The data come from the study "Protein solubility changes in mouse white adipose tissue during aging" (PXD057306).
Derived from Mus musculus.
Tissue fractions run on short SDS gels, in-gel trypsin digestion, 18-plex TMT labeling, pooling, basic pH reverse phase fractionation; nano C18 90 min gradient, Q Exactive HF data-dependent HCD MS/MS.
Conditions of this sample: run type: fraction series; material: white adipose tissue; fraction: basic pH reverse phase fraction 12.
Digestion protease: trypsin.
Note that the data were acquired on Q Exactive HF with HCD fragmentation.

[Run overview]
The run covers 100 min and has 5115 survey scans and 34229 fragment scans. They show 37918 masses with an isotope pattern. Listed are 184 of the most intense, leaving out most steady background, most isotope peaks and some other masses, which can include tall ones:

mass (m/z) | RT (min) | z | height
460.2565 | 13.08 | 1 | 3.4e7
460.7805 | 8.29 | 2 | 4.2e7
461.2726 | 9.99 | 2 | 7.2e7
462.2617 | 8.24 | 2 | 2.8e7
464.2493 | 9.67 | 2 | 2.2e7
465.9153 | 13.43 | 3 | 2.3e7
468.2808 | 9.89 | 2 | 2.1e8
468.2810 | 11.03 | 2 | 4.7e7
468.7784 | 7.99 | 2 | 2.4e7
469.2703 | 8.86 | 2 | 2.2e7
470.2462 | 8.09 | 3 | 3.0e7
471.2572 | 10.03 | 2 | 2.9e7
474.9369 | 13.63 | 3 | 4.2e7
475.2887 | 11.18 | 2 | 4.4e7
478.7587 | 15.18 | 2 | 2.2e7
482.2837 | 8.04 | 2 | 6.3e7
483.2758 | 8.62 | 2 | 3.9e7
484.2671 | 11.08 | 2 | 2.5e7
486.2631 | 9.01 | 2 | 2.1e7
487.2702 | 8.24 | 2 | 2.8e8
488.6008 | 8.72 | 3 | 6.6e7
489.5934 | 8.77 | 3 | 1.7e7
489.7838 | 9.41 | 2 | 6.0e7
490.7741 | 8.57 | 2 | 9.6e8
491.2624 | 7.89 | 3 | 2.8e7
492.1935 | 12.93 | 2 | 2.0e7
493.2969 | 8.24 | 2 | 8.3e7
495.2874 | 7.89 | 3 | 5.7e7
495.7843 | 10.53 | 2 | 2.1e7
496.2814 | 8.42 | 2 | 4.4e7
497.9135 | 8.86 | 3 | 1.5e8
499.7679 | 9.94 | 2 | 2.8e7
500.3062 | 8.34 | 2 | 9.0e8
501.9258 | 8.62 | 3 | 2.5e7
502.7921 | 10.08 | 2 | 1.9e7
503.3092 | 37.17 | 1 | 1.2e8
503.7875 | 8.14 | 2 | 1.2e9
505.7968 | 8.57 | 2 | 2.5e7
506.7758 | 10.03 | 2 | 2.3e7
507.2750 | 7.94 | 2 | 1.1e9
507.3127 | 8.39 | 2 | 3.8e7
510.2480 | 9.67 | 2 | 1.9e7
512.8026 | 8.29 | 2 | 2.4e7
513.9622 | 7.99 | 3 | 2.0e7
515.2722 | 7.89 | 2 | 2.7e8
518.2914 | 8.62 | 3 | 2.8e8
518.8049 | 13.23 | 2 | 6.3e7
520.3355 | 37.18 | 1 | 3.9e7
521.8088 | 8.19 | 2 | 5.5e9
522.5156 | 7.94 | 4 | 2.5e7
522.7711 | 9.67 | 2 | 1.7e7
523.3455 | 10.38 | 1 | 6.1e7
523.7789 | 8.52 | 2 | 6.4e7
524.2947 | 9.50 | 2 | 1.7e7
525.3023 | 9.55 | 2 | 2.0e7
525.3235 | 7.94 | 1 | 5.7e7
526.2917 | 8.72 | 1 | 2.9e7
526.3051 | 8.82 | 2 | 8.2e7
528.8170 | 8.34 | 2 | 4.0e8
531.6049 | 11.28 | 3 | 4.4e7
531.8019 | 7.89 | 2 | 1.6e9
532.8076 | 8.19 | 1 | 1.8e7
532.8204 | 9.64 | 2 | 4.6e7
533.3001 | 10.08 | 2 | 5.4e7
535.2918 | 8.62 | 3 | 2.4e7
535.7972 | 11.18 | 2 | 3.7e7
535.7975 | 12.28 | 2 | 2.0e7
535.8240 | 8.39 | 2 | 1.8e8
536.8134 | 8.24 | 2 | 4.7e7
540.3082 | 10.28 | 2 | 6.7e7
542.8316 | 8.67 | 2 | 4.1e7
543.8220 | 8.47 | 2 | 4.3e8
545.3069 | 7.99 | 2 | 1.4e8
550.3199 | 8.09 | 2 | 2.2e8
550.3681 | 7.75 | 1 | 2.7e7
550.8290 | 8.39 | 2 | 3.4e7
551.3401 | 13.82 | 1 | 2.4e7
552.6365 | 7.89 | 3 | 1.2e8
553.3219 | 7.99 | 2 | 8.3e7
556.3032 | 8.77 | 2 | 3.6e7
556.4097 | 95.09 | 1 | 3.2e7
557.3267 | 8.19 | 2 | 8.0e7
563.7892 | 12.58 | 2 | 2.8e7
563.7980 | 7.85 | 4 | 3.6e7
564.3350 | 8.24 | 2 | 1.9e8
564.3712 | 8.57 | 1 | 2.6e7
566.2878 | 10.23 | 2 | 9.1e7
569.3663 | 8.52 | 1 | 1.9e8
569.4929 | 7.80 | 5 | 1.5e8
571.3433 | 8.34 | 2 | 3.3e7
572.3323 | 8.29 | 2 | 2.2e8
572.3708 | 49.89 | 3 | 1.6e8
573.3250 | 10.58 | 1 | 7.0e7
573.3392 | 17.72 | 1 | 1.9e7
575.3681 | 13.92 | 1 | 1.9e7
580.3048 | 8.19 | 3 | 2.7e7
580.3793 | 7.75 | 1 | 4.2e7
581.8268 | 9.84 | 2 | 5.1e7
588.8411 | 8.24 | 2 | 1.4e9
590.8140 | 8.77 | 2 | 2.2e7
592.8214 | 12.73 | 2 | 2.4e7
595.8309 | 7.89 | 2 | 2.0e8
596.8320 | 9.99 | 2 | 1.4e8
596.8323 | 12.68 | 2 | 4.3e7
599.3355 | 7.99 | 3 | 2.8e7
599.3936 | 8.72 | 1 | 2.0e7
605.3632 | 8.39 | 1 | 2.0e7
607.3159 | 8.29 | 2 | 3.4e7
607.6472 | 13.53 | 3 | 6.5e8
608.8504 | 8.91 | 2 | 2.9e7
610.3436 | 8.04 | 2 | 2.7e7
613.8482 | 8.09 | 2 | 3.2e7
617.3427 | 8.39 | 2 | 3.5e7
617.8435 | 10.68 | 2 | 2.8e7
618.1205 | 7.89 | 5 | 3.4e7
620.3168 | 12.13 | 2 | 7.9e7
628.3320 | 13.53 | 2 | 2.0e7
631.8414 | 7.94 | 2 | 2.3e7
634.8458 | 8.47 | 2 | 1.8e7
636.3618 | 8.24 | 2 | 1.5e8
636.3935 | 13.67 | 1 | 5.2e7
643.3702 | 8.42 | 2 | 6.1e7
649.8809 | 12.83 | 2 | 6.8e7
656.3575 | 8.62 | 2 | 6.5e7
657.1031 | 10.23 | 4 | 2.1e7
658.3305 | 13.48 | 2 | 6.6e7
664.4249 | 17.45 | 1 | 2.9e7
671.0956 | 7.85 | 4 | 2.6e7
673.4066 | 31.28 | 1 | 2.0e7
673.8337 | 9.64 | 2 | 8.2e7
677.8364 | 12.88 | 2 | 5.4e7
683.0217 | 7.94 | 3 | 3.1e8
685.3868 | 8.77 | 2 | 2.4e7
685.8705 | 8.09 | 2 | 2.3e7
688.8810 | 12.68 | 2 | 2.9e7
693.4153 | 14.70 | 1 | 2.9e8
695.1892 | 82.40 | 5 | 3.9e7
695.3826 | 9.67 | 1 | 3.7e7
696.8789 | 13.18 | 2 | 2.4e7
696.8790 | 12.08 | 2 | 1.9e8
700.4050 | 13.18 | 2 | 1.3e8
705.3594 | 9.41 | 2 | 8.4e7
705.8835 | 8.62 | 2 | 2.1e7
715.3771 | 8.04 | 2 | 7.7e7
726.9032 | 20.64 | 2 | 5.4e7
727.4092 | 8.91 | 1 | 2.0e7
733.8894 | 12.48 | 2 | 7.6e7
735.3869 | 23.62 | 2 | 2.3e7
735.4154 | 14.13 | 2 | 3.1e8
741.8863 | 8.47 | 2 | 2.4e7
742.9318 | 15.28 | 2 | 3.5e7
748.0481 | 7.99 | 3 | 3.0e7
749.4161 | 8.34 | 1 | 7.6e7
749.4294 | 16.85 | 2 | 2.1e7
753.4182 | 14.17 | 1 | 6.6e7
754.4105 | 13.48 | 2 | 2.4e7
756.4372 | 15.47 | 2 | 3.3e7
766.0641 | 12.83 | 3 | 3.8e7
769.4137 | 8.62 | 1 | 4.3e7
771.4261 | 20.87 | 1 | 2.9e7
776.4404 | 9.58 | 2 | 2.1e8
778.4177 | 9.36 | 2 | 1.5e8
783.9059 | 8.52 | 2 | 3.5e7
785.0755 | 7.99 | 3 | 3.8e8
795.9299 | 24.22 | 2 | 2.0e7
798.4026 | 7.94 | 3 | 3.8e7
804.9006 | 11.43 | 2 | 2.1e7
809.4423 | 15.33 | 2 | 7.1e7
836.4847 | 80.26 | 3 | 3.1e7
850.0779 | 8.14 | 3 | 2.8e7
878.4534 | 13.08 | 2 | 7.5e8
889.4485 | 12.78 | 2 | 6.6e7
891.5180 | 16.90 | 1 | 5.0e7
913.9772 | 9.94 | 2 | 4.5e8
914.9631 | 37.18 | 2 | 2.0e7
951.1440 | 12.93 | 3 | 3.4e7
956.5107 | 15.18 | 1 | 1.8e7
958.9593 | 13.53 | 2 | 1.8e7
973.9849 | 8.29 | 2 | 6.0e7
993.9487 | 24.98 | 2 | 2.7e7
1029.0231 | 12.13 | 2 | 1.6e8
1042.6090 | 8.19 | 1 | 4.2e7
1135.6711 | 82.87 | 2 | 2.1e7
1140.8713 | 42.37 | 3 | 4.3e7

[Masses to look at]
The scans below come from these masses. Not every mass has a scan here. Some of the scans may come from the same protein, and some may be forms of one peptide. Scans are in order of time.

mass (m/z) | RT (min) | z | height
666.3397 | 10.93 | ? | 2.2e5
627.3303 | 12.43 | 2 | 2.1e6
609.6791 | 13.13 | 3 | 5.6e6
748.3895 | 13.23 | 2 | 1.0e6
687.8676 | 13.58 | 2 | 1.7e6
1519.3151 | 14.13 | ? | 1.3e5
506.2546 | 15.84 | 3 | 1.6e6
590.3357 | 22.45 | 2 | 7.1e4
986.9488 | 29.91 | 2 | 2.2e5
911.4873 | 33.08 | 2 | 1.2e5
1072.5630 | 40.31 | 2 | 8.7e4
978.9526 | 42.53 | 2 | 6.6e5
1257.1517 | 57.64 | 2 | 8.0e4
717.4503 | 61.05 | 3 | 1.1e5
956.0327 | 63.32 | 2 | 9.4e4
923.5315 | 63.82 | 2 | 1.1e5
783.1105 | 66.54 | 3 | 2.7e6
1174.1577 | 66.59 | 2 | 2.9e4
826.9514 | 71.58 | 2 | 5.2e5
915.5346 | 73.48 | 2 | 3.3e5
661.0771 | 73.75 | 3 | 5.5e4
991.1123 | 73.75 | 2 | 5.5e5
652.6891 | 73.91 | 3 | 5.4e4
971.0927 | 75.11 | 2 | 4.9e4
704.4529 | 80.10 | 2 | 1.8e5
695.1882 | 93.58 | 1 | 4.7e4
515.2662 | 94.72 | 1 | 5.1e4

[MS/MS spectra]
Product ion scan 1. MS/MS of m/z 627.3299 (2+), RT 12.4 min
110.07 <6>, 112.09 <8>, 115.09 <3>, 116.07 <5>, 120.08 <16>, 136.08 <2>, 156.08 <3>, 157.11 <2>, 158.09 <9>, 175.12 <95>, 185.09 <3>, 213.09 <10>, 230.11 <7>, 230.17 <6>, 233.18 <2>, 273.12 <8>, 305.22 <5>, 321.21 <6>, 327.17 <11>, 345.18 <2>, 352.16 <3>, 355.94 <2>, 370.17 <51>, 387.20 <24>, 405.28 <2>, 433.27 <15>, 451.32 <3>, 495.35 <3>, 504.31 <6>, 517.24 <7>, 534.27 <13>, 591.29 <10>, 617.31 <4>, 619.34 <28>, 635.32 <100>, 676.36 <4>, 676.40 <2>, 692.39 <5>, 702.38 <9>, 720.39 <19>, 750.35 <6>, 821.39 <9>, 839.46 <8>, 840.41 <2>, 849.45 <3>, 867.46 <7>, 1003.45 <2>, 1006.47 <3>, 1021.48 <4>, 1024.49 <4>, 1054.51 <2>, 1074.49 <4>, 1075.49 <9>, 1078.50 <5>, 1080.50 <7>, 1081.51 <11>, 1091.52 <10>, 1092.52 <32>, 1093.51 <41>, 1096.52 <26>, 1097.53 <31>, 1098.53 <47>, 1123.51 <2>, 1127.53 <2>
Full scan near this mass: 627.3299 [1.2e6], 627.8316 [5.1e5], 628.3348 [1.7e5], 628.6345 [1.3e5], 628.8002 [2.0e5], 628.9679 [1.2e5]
Labelled peaks: 175.12 is y1; 387.20 is y3; 534.27 is y4; 635.32 is y5; 750.35 is y6; 821.39 is y7; 433.27 is b1; 504.31 is b2; 619.34 is b3; 720.39 is b4; 867.46 is b5; 157.11 is y1-H2O; 158.09 is y1-NH3; 273.12 is y2-NH3; 370.17 is y3-NH3; 517.24 is y4-NH3; 617.31 is y5-H2O; 702.38 is b4-H2O; 849.45 is b5-H2O; 405.28 is a1; 692.39 is a4; 839.46 is a5; 185.09 is int(PD-CO); 213.09 is int(PD); 112.09 is imm. R-NH3; 120.08 is imm. F; 305.22 is tag ion
Likeliest peptide: (+304.21)-QADTFPDR
Confidence in the match: confident, 99%
Protein: Methylcrotonoyl-CoA carboxylase beta chain, mitochondrial (Mccc2, Q3ULD5)

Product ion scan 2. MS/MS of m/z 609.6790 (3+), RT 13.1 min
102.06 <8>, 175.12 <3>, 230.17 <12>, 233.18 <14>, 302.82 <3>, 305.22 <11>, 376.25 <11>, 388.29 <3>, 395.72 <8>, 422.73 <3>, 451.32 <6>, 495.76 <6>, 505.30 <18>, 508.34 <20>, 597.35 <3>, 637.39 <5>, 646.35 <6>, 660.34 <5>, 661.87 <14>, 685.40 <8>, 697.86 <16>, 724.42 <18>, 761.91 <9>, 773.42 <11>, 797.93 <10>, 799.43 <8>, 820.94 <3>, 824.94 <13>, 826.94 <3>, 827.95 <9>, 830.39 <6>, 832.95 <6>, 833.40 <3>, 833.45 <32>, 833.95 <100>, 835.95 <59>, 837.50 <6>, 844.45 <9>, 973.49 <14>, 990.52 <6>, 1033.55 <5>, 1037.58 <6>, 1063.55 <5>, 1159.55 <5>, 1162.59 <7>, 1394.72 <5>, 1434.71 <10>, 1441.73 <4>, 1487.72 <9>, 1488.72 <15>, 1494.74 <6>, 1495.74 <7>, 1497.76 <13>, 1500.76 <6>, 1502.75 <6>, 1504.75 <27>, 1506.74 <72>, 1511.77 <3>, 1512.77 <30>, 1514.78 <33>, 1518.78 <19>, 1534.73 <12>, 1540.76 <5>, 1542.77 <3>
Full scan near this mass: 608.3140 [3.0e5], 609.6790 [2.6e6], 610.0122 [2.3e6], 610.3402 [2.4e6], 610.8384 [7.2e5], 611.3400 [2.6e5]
Labelled peaks: 451.32 is y1; 508.34 is y2; 637.39 is y3; 724.42 is y4; 837.50 is y5; 1037.58 is y7; 597.35 is y8++; 661.87 is y9++; 376.25 is b1; 505.30 is b2; 395.72 is b4++; 990.52 is b6; 495.76 is b6++; 660.34 is b9++; 773.42 is b4-NH3; 844.45 is b5-NH3; 422.73 is b5-NH3++; 973.49 is b6-NH3; 102.06 is imm. E; 305.22 is tag ion
Likeliest peptide: (+304.21)-AEERAELSEGK(+304.21)
Confidence in the match: confident, 99%
Protein: Tropomyosin alpha-1 chain (Tpm1, P58771)

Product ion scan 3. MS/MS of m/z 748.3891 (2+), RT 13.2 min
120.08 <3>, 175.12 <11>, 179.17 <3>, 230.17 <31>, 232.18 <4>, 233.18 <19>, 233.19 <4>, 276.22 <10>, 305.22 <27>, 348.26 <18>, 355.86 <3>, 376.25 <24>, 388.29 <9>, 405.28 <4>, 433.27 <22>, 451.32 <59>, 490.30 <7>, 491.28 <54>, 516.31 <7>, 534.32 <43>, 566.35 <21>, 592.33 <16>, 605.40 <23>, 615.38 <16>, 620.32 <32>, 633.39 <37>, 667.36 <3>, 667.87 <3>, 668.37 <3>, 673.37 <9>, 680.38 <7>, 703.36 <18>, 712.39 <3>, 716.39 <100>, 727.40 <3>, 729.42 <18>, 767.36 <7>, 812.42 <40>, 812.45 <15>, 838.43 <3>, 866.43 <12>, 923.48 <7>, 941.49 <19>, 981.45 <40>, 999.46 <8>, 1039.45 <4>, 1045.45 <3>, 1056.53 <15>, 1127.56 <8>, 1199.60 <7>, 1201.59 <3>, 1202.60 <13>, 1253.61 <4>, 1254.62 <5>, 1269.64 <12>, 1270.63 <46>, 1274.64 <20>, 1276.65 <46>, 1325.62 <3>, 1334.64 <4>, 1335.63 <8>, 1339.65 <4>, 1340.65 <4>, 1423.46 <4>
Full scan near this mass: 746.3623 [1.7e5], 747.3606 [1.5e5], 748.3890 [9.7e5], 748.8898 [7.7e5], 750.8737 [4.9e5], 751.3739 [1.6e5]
Labelled peaks: 451.32 is y1; 566.35 is y2; 729.42 is y3; 376.25 is b1; 491.28 is b2; 620.32 is b3; 767.36 is b4; 1045.45 is b6; 712.39 is y3-NH3; 812.45 is y4-CH4SO; 941.49 is y5-CH4SO; 1056.53 is y6-CH4SO; 703.36 is b4-CH4SO; 866.43 is b5-CH4SO; 981.45 is b6-CH4SO; 348.26 is a1; 592.33 is a3; 716.39 is precursor-CH4SO++; 305.22 is tag ion
Likeliest peptide: (+304.21)-ADEM(+15.99)YDK(+304.21)
Confidence in the match: confident, 99%
Protein: Mitochondrial import receptor subunit TOM70 (Tomm70, Q9CZW5)

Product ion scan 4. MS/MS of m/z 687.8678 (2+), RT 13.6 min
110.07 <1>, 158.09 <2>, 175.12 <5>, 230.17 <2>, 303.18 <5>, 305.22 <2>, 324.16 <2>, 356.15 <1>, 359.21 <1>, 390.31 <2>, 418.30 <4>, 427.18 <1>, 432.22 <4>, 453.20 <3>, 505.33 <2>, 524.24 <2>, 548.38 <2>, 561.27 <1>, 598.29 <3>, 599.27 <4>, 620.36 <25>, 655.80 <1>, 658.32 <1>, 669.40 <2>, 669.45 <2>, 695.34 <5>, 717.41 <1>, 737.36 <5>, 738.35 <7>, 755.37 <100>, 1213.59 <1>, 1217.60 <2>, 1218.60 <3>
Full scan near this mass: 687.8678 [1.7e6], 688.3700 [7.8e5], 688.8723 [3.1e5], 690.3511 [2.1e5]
Labelled peaks: 175.12 is y1; 303.18 is y3; 432.22 is y4; 561.27 is y5; 658.32 is y6; 755.37 is y7; 418.30 is b1; 505.33 is b2; 620.36 is b3; 717.41 is b4; 158.09 is y1-NH3; 737.36 is y7-H2O; 738.35 is y7-NH3; 390.31 is a1; 324.16 is int(PPE); 356.15 is int(PEE); 427.18 is int(PEEA); 453.20 is int(PPEE); 524.24 is int(PPEEA); 305.22 is tag ion
Likeliest peptide: (+304.21)-LSDPPEEAGR
Confidence in the match: confident, 99%
Protein: COX assembly mitochondrial protein 2 homolog (Cmc2, Q8K199)

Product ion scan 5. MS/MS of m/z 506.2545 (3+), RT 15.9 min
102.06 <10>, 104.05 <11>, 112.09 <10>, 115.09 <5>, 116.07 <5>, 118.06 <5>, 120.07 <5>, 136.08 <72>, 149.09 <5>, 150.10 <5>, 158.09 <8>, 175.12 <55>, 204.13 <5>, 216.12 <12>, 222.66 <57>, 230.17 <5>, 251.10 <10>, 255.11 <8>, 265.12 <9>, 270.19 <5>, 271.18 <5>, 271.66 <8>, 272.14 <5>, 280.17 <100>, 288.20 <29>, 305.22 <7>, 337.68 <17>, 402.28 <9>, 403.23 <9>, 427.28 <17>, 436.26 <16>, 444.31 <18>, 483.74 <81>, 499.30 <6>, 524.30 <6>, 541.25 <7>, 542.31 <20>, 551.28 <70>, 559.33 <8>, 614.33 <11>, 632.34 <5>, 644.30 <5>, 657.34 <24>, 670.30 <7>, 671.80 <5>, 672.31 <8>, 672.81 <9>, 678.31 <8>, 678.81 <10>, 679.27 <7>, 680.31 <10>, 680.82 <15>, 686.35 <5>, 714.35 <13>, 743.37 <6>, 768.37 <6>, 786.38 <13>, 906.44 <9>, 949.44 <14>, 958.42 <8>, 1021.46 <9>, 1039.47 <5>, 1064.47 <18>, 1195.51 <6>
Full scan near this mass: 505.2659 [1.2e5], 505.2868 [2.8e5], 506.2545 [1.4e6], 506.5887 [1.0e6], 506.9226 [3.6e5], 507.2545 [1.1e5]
Labelled peaks: 175.12 is y1; 288.20 is y2; 444.31 is y3; 222.66 is y3++; 559.33 is y4; 280.17 is y4++; 337.68 is y5++; 483.74 is y7++; 541.25 is y8++; 436.26 is b1; 551.28 is b2; 714.35 is b3; 958.42 is b5; 158.09 is y1-NH3; 270.19 is y2-H2O; 271.18 is y2-NH3; 427.28 is y3-NH3; 542.31 is y4-NH3; 271.66 is y4-NH3++; 657.34 is y5-NH3; 786.38 is y6-NH3; 949.44 is y7-NH3; 1064.47 is y8-NH3; 686.35 is a3; 272.14 is int(DR); 102.06 is imm. E; 104.05 is imm. M; 112.09 is imm. R-NH3; 136.08 is imm. Y; 305.22 is tag ion
Likeliest peptide: (+304.21)-MDYEDDRLR
Confidence in the match: confident, 99%
Protein: Matrin-3 (Matr3, Q8K310)

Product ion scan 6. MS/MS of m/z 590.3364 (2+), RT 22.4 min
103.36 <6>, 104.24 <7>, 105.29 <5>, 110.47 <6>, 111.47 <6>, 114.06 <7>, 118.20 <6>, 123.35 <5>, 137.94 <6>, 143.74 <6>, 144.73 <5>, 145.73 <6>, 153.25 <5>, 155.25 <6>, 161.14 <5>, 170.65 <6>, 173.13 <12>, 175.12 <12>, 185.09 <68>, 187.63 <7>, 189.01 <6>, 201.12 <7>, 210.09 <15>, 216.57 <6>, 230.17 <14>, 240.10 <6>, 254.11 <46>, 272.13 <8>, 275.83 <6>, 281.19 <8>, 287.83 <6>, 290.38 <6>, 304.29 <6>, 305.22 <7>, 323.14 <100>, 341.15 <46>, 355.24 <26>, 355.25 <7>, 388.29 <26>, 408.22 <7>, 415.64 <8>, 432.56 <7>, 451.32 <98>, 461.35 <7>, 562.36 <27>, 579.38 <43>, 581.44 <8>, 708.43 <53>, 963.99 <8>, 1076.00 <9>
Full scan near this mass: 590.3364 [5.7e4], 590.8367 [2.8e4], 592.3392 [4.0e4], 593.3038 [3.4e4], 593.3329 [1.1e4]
Labelled peaks: 451.32 is y1; 579.38 is y2; 708.43 is y3; 114.06 is b1; 185.09 is b2; 272.13 is b3; 562.36 is y2-NH3; 254.11 is b3-H2O; 341.15 is b4-H2O; 173.13 is int(SL-CO); 201.12 is int(SL); 305.22 is tag ion
Likeliest peptide: (+42.01)-AASSLEQK(+304.21)
Confidence in the match: confident, 99%
Protein: Dual specificity mitogen-activated protein kinase kinase 7 (Map2k7, Q8CE90)

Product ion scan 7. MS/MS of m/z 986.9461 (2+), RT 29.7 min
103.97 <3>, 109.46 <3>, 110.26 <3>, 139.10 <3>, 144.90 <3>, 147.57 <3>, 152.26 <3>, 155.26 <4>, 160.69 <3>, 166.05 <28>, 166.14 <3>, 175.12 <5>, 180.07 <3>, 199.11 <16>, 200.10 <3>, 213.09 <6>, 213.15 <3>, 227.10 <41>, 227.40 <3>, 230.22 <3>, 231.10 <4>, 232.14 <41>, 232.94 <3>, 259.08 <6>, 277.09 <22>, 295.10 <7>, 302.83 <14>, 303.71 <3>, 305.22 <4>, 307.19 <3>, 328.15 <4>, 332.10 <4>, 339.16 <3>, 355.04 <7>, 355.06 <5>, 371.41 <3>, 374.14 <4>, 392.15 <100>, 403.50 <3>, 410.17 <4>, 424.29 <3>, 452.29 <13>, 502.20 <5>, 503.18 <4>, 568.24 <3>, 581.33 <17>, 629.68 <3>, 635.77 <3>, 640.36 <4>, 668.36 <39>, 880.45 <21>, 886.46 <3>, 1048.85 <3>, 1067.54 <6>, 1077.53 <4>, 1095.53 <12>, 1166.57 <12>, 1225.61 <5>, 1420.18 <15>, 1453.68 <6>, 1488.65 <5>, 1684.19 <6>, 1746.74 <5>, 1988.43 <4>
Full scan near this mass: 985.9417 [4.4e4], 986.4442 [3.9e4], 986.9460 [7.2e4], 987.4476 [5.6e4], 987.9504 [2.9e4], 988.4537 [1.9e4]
Labelled peaks: 166.05 is y1; 295.10 is y2; 392.15 is y3; 452.29 is b1; 581.33 is b2; 668.36 is b3; 880.45 is b5; 1095.53 is b7; 1166.57 is b8; 1453.68 is b11; 231.10 is y2-CH4SO; 277.09 is y2-H2O; 328.15 is y3-CH4SO; 374.14 is y3-H2O; 502.20 is y4-H2O; 503.18 is y4-NH3; 1077.53 is b7-H2O; 424.29 is a1; 640.36 is a3; 1067.54 is a7; 199.11 is int(PE-CO); 200.10 is int(QA); 213.09 is int(PD); 227.10 is int(PE); 305.22 is tag ion
Likeliest peptide: (+304.21)-FESPDSQASAEQPEM(+15.99)
Confidence in the match: confident, 99%
Protein: Vacuolar protein sorting-associated protein 26A (Vps26a, P40336)

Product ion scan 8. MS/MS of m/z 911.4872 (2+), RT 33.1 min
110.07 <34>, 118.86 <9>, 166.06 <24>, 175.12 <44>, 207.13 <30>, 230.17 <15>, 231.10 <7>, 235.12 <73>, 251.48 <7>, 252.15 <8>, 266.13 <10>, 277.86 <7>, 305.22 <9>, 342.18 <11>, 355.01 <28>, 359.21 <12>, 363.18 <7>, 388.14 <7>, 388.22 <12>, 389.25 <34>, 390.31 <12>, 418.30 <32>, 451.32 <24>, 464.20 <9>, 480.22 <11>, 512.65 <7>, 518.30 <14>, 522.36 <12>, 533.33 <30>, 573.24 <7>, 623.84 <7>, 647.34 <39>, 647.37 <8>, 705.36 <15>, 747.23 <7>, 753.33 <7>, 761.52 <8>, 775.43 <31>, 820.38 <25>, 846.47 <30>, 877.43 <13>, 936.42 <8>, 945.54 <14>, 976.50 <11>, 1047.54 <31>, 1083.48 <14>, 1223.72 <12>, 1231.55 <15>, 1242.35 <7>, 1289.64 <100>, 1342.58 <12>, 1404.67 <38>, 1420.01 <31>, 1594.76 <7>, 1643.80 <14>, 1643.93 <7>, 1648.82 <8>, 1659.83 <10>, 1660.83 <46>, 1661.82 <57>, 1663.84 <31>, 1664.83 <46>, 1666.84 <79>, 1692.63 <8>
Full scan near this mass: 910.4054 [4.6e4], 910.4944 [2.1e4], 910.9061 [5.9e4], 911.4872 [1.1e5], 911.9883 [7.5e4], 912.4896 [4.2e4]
Labelled peaks: 175.12 is y1; 389.25 is y3; 518.30 is y4; 647.34 is y5; 877.43 is y7; 976.50 is y8; 1047.54 is y9; 1289.64 is y11; 1404.67 is y12; 418.30 is b1; 533.33 is b2; 647.37 is b3; 775.43 is b4; 846.47 is b5; 945.54 is b6; 390.31 is a1; 388.14 is int(EEE); 305.22 is tag ion
Likeliest peptide: (+304.21)-LDNQAVTEEELTR
Confidence in the match: confident, 99%
Protein: Cilia- and flagella-associated protein 410 (Cfap410, Q8C6G1)

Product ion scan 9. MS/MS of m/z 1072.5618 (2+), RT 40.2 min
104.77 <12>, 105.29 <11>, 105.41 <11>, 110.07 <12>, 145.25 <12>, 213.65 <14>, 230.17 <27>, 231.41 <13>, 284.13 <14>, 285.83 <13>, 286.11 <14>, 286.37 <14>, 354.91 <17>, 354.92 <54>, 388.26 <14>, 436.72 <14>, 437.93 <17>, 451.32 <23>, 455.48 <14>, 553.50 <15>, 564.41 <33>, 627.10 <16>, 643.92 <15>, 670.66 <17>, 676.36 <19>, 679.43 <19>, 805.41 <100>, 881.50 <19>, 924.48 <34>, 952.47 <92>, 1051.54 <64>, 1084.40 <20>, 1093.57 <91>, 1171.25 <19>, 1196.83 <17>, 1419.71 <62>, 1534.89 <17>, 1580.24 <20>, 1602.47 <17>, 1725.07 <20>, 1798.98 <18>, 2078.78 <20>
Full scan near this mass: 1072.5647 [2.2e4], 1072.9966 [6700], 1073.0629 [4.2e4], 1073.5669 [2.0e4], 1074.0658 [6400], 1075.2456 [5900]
Labelled peaks: 451.32 is y1; 564.41 is y2; 679.43 is y3; 881.50 is y5; 1093.57 is y7; 676.36 is b3; 805.41 is b4; 952.47 is b5; 1051.54 is b6; 924.48 is a5
Likeliest peptide: (+304.21)-NQEEFVPDSDDIK(+304.21)
Confidence in the match: confident, 99%
Protein: Inverted formin-2 (Inf2, Q0GNC1)

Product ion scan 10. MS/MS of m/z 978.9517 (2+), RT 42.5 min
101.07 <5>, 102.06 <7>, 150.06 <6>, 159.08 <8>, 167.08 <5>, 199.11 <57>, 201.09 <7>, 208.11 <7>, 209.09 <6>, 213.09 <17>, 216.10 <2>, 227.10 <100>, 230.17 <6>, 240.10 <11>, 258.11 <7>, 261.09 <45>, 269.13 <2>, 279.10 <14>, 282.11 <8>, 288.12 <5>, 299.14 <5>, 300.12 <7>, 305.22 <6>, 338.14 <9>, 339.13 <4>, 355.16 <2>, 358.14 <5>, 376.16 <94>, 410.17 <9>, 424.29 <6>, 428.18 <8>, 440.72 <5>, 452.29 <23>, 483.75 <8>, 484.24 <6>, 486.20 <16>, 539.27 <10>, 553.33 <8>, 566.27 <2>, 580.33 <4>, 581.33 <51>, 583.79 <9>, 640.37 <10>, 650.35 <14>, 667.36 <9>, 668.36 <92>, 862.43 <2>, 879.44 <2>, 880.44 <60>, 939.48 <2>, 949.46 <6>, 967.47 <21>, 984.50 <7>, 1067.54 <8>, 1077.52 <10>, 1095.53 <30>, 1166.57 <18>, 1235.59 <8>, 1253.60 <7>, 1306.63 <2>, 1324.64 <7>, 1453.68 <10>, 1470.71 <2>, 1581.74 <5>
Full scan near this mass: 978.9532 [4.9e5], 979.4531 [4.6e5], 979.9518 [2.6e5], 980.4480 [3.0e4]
Compared with scan 7, the neutral mass is about 15.99 Da lighter. Shared peaks include scan 7's b1, b2, b3, b5, b7, b8 and b11. Moved by the same mass: scan 7's y2 to 279.10, y3 to 376.16.
Labelled peaks: 150.06 is y1; 279.10 is y2; 376.16 is y3; 452.29 is b1; 581.33 is b2; 668.36 is b3; 880.44 is b5; 967.47 is b6; 1095.53 is b7; 1166.57 is b8; 1253.60 is b9; 1324.64 is b10; 1453.68 is b11; 1581.74 is b12; 261.09 is y2-H2O; 358.14 is y3-H2O; 486.20 is y4-H2O; 650.35 is b3-H2O; 862.43 is b5-H2O; 949.46 is b6-H2O; 1077.52 is b7-H2O; 1235.59 is b9-H2O; 1306.63 is b10-H2O; 424.29 is a1; 553.33 is a2; 640.37 is a3; 939.48 is a6; 1067.54 is a7; 159.08 is int(AS); 199.11 is int(PE-CO); 201.09 is int(AE); 209.09 is int(PE-H2O); 213.09 is int(PD); 216.10 is int(SQ); 227.10 is int(PE); 240.10 is int(EQ-H2O); 258.11 is int(EQ); 282.11 is int(SPD-H2O); 288.12 is int(SAE); 300.12 is int(SPD); 355.16 is int(EQP); 428.18 is int(PDSQ); 101.07 is imm. Q; 102.06 is imm. E; 305.22 is tag ion
Likeliest peptide: (+304.21)-FESPDSQASAEQPEM
Confidence in the match: confident, 99%
Protein: Vacuolar protein sorting-associated protein 26A (Vps26a, P40336)

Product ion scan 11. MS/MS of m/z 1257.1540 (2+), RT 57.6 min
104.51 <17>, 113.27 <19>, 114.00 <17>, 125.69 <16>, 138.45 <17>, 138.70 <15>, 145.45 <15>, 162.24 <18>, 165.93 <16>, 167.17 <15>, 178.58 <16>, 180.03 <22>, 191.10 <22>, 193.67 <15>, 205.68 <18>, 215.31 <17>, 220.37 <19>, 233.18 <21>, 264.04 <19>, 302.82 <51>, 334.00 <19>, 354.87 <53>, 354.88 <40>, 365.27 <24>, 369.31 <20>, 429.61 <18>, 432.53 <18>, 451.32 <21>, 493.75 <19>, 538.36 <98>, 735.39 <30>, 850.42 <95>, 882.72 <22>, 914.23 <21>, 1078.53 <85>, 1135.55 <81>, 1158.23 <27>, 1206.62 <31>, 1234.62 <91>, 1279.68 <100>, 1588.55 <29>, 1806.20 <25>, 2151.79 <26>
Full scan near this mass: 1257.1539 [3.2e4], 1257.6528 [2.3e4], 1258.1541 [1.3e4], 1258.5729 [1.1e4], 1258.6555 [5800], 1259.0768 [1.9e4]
Labelled peaks: 451.32 is y1; 538.36 is y2; 1279.68 is y9; 735.39 is b4; 850.42 is b5; 1078.53 is b7; 1135.55 is b8; 1234.62 is b9; 1206.62 is a9
Likeliest peptide: (+304.21)-SLDDDLDGVPLDATEDSK(+304.21)
Confidence in the match: fairly confident, 90%
Protein: U2 snRNP-associated SURP motif-containing protein (U2surp, Q6NV83)

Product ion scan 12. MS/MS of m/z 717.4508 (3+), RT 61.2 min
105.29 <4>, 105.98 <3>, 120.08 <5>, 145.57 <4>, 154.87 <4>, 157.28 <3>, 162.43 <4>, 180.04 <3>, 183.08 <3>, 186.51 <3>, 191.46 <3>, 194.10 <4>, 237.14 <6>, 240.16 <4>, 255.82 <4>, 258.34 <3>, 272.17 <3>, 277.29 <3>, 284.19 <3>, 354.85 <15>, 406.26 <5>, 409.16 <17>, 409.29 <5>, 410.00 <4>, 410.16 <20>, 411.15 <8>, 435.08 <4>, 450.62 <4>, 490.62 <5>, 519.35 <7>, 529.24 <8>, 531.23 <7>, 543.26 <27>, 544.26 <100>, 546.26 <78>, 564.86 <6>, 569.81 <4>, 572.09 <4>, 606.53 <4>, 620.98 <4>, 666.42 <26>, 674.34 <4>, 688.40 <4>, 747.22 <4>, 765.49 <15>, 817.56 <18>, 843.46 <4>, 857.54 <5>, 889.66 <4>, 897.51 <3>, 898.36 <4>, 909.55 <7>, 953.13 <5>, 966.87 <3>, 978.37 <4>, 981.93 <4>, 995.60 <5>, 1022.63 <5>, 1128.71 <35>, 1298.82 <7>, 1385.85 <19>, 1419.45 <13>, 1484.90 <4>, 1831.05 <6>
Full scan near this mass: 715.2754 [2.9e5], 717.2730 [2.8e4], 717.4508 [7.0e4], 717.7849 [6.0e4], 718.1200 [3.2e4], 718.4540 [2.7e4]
Labelled peaks: 272.17 is y2; 817.56 is y4; 409.29 is y4++; 1128.71 is y7; 564.86 is y7++; 1298.82 is y9; 1385.85 is y10; 1484.90 is y11; 406.26 is b1; 519.35 is b2; 666.42 is b3; 765.49 is b4; 909.55 is b6; 1022.63 is b7; 857.54 is int(PVDIK(+304.21)); 120.08 is imm. F
Likeliest peptide: (+304.21)-TLFVSGLPVDIK(+304.21)PR
Confidence in the match: confident, 99%
Protein: RNA-binding protein with multiple splicing 2 (Rbpms2, Q8VC52)

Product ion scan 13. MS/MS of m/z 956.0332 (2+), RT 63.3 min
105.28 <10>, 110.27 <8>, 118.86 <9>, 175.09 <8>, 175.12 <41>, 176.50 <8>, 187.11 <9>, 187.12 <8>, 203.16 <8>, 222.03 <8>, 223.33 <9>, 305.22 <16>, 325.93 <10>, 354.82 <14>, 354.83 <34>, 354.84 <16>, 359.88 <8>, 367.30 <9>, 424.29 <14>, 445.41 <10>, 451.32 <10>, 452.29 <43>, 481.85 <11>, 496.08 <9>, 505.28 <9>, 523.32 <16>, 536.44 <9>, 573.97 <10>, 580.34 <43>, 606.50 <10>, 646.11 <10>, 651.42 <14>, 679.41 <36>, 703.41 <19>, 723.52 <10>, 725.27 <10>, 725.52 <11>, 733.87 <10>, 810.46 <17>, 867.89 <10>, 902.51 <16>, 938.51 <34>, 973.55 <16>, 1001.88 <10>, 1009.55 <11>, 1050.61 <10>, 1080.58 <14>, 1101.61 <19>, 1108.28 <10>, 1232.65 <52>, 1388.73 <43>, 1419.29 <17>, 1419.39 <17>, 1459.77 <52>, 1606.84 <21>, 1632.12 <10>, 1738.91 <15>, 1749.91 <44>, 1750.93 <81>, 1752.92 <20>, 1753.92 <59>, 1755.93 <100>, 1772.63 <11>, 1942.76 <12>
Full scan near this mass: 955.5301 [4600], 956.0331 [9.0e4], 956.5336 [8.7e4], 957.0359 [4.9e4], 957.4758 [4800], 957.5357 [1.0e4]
Labelled peaks: 175.12 is y1; 703.41 is y7; 902.51 is y9; 973.55 is y10; 1101.61 is y11; 1232.65 is y12; 1388.73 is y14; 1459.77 is y15; 452.29 is b1; 523.32 is b2; 580.34 is b3; 679.41 is b4; 810.46 is b5; 938.51 is b6; 1009.55 is b7; 1080.58 is b8; 424.29 is a1; 651.42 is a4; 305.22 is tag ion
Likeliest peptide: (+304.21)-FAGVMQAAQAASISVR
Confidence in the match: confident, 99%
Protein: Hydroxymethylglutaryl-CoA lyase, mitochondrial (Hmgcl, P38060)

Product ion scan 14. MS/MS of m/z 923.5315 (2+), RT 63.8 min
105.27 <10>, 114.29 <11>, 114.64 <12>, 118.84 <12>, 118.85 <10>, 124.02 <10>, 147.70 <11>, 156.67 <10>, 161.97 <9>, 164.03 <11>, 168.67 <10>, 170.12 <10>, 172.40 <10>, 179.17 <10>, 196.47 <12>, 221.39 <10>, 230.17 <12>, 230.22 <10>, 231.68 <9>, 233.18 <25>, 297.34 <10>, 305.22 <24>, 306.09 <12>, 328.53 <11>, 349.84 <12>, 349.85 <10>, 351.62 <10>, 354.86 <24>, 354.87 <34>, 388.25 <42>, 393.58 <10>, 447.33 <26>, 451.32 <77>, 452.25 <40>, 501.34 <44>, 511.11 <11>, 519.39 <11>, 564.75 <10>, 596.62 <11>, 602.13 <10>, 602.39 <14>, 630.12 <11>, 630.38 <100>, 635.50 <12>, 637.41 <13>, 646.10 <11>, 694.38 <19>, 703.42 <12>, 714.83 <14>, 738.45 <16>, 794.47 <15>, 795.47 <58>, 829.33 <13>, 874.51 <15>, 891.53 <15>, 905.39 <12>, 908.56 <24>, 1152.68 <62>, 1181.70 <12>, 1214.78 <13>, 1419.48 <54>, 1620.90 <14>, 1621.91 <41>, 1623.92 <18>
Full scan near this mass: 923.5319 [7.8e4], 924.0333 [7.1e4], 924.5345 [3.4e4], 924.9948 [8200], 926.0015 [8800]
Labelled peaks: 451.32 is y1; 637.41 is y2; 738.45 is y3; 795.47 is y4; 908.56 is y5; 1152.68 is y7; 452.25 is b1; 694.38 is b3; 891.53 is y5-NH3; 501.34 is b2-CH4SO; 630.38 is b3-CH4SO; 874.51 is b5-CH4SO; 305.22 is tag ion
Likeliest peptide: (+304.21)-M(+15.99)IEPFLGTWK(+304.21)
Confidence in the match: confident, 99%
Protein: Fatty acid-binding protein 9 (Fabp9, O08716)

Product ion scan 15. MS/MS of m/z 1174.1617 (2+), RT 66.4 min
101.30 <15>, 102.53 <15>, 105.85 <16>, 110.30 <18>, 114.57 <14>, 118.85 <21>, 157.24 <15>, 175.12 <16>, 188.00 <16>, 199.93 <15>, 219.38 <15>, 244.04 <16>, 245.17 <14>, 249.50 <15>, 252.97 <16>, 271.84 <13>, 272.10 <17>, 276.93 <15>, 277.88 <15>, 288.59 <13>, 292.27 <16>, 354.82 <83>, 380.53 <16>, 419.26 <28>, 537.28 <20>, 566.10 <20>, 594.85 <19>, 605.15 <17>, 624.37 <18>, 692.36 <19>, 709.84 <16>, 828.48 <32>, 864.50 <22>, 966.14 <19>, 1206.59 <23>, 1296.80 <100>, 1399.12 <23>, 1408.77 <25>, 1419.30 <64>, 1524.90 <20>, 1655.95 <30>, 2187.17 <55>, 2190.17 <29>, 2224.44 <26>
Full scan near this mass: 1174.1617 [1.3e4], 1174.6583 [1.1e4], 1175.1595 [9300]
Labelled peaks: 175.12 is y1; 537.28 is y4; 864.50 is y7; 1296.80 is y8; 1655.95 is y11; 828.48 is y11++; 419.26 is b1; 692.36 is b4
Likeliest peptide: (+304.21)-NASDMIDK(+304.21)LTLTFNR
Confidence in the match: confident, 99%
Protein: ATP synthase F(1) complex subunit gamma, mitochondrial (Atp5f1c, Q91VR2)

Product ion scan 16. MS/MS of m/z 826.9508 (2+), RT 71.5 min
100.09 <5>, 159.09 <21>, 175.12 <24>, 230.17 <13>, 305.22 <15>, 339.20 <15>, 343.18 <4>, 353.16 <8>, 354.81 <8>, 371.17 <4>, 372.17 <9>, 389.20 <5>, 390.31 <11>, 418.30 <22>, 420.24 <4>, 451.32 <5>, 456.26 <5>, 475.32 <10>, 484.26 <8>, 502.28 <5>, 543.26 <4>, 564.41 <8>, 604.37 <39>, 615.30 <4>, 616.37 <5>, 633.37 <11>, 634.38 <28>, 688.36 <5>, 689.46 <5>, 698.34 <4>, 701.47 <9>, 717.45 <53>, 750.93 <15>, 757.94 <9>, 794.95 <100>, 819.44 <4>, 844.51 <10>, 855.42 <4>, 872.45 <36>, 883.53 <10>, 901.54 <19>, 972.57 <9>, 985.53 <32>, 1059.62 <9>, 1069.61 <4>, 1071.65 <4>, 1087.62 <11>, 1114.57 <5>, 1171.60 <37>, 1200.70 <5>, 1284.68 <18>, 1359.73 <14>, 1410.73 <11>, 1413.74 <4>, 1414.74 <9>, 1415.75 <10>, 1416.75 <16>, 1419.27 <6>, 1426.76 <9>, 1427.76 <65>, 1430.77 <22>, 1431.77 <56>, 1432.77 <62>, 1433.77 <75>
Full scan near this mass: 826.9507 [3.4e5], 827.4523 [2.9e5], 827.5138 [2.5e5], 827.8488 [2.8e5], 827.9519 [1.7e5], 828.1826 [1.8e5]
Labelled peaks: 175.12 is y1; 418.30 is b1; 475.32 is b2; 604.37 is b3; 717.45 is b4; 901.54 is b6; 1087.62 is b7; 1200.70 is b8; 389.20 is y3-CH4SO; 502.28 is y4-CH4SO; 688.36 is y5-CH4SO; 872.45 is y7-CH4SO; 985.53 is y8-CH4SO; 1114.57 is y9-CH4SO; 1171.60 is y10-CH4SO; 883.53 is b6-H2O; 1069.61 is b7-H2O; 390.31 is a1; 689.46 is a4; 1059.62 is a7; 794.95 is precursor-CH4SO++; 353.16 is int(PSW-H2O); 371.17 is int(PSW); 484.26 is int(LPSW); 615.30 is int(PSWIM); 159.09 is imm. W; 305.22 is tag ion
Likeliest peptide: (+304.21)-LGELPSWIMM(+15.99)R
Confidence in the match: tentative, 50%
Close rivals: (+304.21)-LGELPSWIM(+15.99)MR (tentative, 45%)
Same sequence; the site is what is uncertain.
Protein: ATP synthase F(0) complex subunit f, mitochondrial (Atp5mf, P56135)

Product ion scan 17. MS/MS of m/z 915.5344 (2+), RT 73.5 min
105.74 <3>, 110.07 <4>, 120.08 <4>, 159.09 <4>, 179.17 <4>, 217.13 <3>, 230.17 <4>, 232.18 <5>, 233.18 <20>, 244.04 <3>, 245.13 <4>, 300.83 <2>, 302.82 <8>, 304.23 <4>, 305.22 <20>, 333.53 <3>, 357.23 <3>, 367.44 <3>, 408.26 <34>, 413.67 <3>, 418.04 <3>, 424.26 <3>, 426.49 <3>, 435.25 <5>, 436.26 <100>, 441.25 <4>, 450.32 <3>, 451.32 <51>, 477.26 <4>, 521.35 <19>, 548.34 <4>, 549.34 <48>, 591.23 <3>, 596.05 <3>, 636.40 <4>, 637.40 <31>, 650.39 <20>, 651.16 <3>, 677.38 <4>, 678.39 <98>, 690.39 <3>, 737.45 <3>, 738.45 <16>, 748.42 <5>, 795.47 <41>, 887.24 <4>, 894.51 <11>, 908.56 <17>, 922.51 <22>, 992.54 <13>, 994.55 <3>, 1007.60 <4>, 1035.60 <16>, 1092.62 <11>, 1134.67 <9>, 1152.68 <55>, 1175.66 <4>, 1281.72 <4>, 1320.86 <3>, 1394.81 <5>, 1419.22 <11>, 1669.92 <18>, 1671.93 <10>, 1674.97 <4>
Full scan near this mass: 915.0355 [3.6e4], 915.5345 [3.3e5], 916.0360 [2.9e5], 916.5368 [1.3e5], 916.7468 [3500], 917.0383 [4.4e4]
Against scan 14, the neutral mass is about 15.99 Da lighter. Shared peaks include scan 14's y1, y2, y3, y4, y5 and y7. Shifted by that mass: that scan's b1 to 436.26, b3 to 678.39.
Labelled peaks: 451.32 is y1; 637.40 is y2; 738.45 is y3; 795.47 is y4; 908.56 is y5; 1152.68 is y7; 1281.72 is y8; 1394.81 is y9; 436.26 is b1; 549.34 is b2; 678.39 is b3; 922.51 is b5; 1035.60 is b6; 1092.62 is b7; 1134.67 is y7-H2O; 1175.66 is b8-H2O; 408.26 is a1; 521.35 is a2; 650.39 is a3; 894.51 is a5; 1007.60 is a6; 217.13 is int(PF-CO); 245.13 is int(PF); 120.08 is imm. F; 159.09 is imm. W; 305.22 is tag ion
Likeliest peptide: (+304.21)-MIEPFLGTWK(+304.21)
Confidence in the match: confident, 99%
Protein: Fatty acid-binding protein 9 (Fabp9, O08716)

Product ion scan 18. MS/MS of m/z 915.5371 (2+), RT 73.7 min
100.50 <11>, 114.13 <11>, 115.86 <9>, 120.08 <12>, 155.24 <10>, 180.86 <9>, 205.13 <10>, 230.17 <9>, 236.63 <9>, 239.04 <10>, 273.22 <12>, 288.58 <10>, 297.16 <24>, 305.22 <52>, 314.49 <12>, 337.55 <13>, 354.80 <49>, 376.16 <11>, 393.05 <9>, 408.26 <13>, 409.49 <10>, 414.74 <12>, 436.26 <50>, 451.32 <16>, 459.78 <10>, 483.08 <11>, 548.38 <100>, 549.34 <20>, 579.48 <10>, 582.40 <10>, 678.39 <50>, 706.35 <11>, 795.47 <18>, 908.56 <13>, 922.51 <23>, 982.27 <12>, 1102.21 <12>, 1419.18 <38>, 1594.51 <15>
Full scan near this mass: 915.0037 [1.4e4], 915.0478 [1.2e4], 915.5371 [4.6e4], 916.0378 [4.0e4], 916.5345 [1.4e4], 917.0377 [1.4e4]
Same precursor as scan 17 and at about the same time. Shared peaks include scan 17's b1, b2, b3, b5, y1, y4 and y5.
Labelled peaks: 451.32 is y1; 795.47 is y4; 908.56 is y5; 436.26 is b1; 549.34 is b2; 678.39 is b3; 922.51 is b5; 408.26 is a1; 120.08 is imm. F; 305.22 is tag ion
Likeliest peptide: (+304.21)-MIEPFLGTWK(+304.21)
Confidence in the match: confident, 99%
Protein: Fatty acid-binding protein 9 (Fabp9, O08716)

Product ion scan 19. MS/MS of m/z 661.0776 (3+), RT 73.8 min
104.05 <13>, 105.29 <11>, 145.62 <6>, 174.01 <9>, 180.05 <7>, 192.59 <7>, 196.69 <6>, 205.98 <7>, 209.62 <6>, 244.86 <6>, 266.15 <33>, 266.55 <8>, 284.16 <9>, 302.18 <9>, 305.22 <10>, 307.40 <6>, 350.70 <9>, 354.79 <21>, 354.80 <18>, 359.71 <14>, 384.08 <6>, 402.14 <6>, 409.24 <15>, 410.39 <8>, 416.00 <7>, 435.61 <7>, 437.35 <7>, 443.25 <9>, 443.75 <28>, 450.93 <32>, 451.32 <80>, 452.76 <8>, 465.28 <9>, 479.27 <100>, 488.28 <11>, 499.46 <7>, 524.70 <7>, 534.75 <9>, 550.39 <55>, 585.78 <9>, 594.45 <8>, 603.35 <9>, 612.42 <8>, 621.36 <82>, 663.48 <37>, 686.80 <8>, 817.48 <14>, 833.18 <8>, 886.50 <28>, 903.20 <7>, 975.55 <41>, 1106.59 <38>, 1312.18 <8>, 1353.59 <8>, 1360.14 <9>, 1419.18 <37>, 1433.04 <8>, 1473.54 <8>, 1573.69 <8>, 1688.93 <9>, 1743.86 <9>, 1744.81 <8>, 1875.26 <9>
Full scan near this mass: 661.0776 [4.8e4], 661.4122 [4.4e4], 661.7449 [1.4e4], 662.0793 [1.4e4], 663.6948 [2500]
Labelled peaks: 451.32 is y1; 550.39 is y2; 663.48 is y3; 621.36 is b3; 817.48 is b5; 975.55 is b7; 1106.59 is b8; 603.35 is b3-H2O; 886.50 is b6-H2O; 266.15 is int(SPV-H2O); 284.16 is int(SPV); 104.05 is imm. M; 305.22 is tag ion
Likeliest peptide: (+304.21)-QTSPVSAMLVLVK(+304.21)
Confidence in the match: confident, 99%
Protein: EGF-containing fibulin-like extracellular matrix protein 1 (Efemp1, Q8BPB5)

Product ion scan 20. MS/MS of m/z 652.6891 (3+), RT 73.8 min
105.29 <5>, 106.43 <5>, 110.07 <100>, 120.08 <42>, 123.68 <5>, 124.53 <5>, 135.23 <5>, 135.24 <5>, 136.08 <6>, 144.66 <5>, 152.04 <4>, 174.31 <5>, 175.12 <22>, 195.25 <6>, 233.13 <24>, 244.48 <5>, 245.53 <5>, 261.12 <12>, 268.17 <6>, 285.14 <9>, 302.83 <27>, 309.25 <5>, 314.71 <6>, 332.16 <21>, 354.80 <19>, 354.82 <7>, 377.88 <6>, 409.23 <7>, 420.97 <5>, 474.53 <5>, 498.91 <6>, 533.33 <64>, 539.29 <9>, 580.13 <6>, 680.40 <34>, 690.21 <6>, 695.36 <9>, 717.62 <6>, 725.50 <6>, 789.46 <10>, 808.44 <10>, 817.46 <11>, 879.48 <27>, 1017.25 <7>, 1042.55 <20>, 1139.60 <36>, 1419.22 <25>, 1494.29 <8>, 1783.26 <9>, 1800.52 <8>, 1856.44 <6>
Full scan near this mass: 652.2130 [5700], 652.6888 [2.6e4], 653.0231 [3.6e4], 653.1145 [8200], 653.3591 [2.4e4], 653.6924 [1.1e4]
Labelled peaks: 175.12 is y1; 695.36 is y5; 808.44 is y6; 879.48 is y7; 1042.55 is y8; 1139.60 is y9; 533.33 is b2; 680.40 is b3; 817.46 is b4; 409.23 is b4++; 539.29 is b6++; 789.46 is a4; 233.13 is int(PY-CO); 261.12 is int(PY); 285.14 is int(FH); 332.16 is int(PYA); 110.07 is imm. H; 120.08 is imm. F; 136.08 is imm. Y
Likeliest peptide: (+304.21)-LDFHPYAIFLMER
Confidence in the match: confident, 99%
Protein: Prostacyclin synthase (Ptgis, O35074)

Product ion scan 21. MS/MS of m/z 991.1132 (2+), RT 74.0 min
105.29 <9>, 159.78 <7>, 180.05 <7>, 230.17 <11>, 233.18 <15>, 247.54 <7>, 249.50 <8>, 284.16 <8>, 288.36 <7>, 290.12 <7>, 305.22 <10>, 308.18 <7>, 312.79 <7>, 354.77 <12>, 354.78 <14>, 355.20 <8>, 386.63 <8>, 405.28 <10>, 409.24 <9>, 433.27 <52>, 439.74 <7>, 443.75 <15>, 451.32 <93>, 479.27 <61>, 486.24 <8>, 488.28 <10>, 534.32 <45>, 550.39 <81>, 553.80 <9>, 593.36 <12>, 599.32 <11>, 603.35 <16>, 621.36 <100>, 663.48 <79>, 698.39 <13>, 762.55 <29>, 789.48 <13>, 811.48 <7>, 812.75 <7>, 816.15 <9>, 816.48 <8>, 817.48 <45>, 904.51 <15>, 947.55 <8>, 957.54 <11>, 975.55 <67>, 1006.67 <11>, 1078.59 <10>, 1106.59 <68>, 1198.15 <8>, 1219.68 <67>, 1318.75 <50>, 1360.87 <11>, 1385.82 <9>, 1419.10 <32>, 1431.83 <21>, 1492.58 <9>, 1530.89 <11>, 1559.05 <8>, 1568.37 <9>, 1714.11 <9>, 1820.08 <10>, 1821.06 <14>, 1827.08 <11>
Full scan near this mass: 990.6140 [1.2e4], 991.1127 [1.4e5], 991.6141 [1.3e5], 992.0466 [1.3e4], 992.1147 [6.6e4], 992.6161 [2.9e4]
Same neutral mass as scan 19, in a different charge state and at about the same time. Shared peaks include scan 19's b3, b5, b7, b8, y1, y2 and y3.
Labelled peaks: 451.32 is y1; 550.39 is y2; 663.48 is y3; 762.55 is y4; 1006.67 is y6; 1360.87 is y10; 433.27 is b1; 534.32 is b2; 621.36 is b3; 817.48 is b5; 904.51 is b6; 975.55 is b7; 1106.59 is b8; 1219.68 is b9; 1318.75 is b10; 1431.83 is b11; 1530.89 is b12; 603.35 is b3-H2O; 957.54 is b7-H2O; 405.28 is a1; 593.36 is a3; 789.48 is a5; 947.55 is a7; 1078.59 is a8; 284.16 is int(SPV); 290.12 is int(SAM); 355.20 is int(PVSA); 486.24 is int(PVSAM); 599.32 is int(PVSAML); 305.22 is tag ion
Likeliest peptide: (+304.21)-QTSPVSAMLVLVK(+304.21)
Confidence in the match: confident, 99%
Protein: EGF-containing fibulin-like extracellular matrix protein 1 (Efemp1, Q8BPB5)

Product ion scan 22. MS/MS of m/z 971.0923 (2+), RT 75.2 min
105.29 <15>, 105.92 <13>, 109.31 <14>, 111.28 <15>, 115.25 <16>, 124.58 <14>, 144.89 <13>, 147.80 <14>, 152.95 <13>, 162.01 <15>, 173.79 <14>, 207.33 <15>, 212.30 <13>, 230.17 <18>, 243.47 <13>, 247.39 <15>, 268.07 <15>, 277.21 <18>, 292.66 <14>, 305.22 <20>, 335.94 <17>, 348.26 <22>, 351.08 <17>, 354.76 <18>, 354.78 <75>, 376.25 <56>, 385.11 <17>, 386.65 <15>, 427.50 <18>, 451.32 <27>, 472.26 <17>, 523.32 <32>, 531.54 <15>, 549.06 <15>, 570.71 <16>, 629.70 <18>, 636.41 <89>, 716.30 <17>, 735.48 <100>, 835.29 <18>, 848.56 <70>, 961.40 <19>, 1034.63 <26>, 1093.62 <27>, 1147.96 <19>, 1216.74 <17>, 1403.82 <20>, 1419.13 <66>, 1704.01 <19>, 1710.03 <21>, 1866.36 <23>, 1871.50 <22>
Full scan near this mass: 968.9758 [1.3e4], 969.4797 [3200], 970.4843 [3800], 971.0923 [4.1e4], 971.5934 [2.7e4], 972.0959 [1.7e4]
Labelled peaks: 451.32 is y1; 1093.62 is y7; 376.25 is b1; 523.32 is b2; 636.41 is b3; 735.48 is b4; 848.56 is b5; 1034.63 is b7; 1216.74 is b9-H2O; 348.26 is a1; 305.22 is tag ion
Likeliest peptide: (+304.21)-AFLVIADSLQQK(+304.21)
Confidence in the match: confident, 99%
Protein: Protein furry homolog (Fry, E9Q8I9)

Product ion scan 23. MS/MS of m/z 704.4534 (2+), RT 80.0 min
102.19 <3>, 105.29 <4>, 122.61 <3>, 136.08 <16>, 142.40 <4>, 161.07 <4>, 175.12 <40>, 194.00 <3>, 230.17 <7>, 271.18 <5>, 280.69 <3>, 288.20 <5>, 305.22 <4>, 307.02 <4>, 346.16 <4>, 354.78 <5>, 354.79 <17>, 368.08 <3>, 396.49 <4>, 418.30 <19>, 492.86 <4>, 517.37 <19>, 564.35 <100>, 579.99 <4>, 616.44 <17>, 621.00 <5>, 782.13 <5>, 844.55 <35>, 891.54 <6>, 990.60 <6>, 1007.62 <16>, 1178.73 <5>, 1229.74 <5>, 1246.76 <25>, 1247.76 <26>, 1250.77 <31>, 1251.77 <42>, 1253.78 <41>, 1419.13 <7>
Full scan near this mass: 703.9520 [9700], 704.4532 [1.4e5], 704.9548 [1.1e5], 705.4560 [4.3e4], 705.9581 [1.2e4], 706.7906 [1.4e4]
Labelled peaks: 175.12 is y1; 288.20 is y2; 564.35 is y4; 891.54 is y7; 990.60 is y8; 418.30 is b1; 517.37 is b2; 616.44 is b3; 844.55 is b5; 1007.62 is b6; 271.18 is y2-NH3; 136.08 is imm. Y; 305.22 is tag ion
Likeliest peptide: (+304.21)-LVVLDYIIR
Confidence in the match: confident, 99%
Protein: Phosphatidylinositol 4-kinase type 2-alpha (Pi4k2a, Q2TBE6)

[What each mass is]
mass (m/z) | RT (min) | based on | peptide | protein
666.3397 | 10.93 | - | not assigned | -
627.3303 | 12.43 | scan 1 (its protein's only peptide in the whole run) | (+304.21)-QADTFPDR | Mccc2 (rests on one peptide)
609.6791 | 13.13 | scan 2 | (+304.21)-AEERAELSEGK(+304.21) | Tpm1
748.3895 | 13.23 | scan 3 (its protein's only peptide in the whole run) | (+304.21)-ADEM(+15.99)YDK(+304.21) | Tomm70 (rests on one peptide)
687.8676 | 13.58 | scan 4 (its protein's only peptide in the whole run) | (+304.21)-LSDPPEEAGR | Cmc2 (rests on one peptide)
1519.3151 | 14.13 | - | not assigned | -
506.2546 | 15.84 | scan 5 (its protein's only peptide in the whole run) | (+304.21)-MDYEDDRLR | Matr3 (rests on one peptide)
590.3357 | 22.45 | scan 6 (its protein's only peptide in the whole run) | (+42.01)-AASSLEQK(+304.21) | Map2k7 (rests on one peptide)
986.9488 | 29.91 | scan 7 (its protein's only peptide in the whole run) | (+304.21)-FESPDSQASAEQPEM(+15.99) | Vps26a (rests on one peptide)
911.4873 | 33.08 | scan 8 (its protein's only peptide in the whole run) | (+304.21)-LDNQAVTEEELTR | Cfap410 (rests on one peptide)
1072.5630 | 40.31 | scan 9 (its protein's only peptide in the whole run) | (+304.21)-NQEEFVPDSDDIK(+304.21) | Inf2 (rests on one peptide)
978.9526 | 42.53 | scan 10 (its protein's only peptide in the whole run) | (+304.21)-FESPDSQASAEQPEM | Vps26a (rests on one peptide)
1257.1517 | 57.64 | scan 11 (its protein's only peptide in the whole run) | (+304.21)-SLDDDLDGVPLDATEDSK(+304.21) | U2surp (rests on one peptide)
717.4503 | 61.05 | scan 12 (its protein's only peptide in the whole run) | (+304.21)-TLFVSGLPVDIK(+304.21)PR | Rbpms2 (rests on one peptide)
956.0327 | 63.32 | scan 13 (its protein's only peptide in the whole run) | (+304.21)-FAGVMQAAQAASISVR | Hmgcl (rests on one peptide)
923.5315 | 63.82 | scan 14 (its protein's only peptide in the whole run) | (+304.21)-M(+15.99)IEPFLGTWK(+304.21) | Fabp9 (rests on one peptide)
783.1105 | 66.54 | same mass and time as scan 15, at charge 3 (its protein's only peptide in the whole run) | (+304.21)-NASDMIDK(+304.21)LTLTFNR | Atp5f1c (rests on one peptide)
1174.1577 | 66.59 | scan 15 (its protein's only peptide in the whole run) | (+304.21)-NASDMIDK(+304.21)LTLTFNR | Atp5f1c (rests on one peptide)
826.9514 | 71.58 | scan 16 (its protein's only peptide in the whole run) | (+304.21)-LGELPSWIMM(+15.99)R (site uncertain) | Atp5mf (rests on one peptide)
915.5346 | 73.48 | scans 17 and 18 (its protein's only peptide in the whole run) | (+304.21)-MIEPFLGTWK(+304.21) | Fabp9 (rests on one peptide)
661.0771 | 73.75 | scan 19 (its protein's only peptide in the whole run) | (+304.21)-QTSPVSAMLVLVK(+304.21) | Efemp1 (rests on one peptide)
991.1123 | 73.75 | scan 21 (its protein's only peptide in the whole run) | (+304.21)-QTSPVSAMLVLVK(+304.21) | Efemp1 (rests on one peptide)
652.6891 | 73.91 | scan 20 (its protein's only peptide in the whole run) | (+304.21)-LDFHPYAIFLMER | Ptgis (rests on one peptide)
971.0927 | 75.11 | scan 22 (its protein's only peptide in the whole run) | (+304.21)-AFLVIADSLQQK(+304.21) | Fry (rests on one peptide)
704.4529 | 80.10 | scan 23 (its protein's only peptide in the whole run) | (+304.21)-LVVLDYIIR | Pi4k2a (rests on one peptide)
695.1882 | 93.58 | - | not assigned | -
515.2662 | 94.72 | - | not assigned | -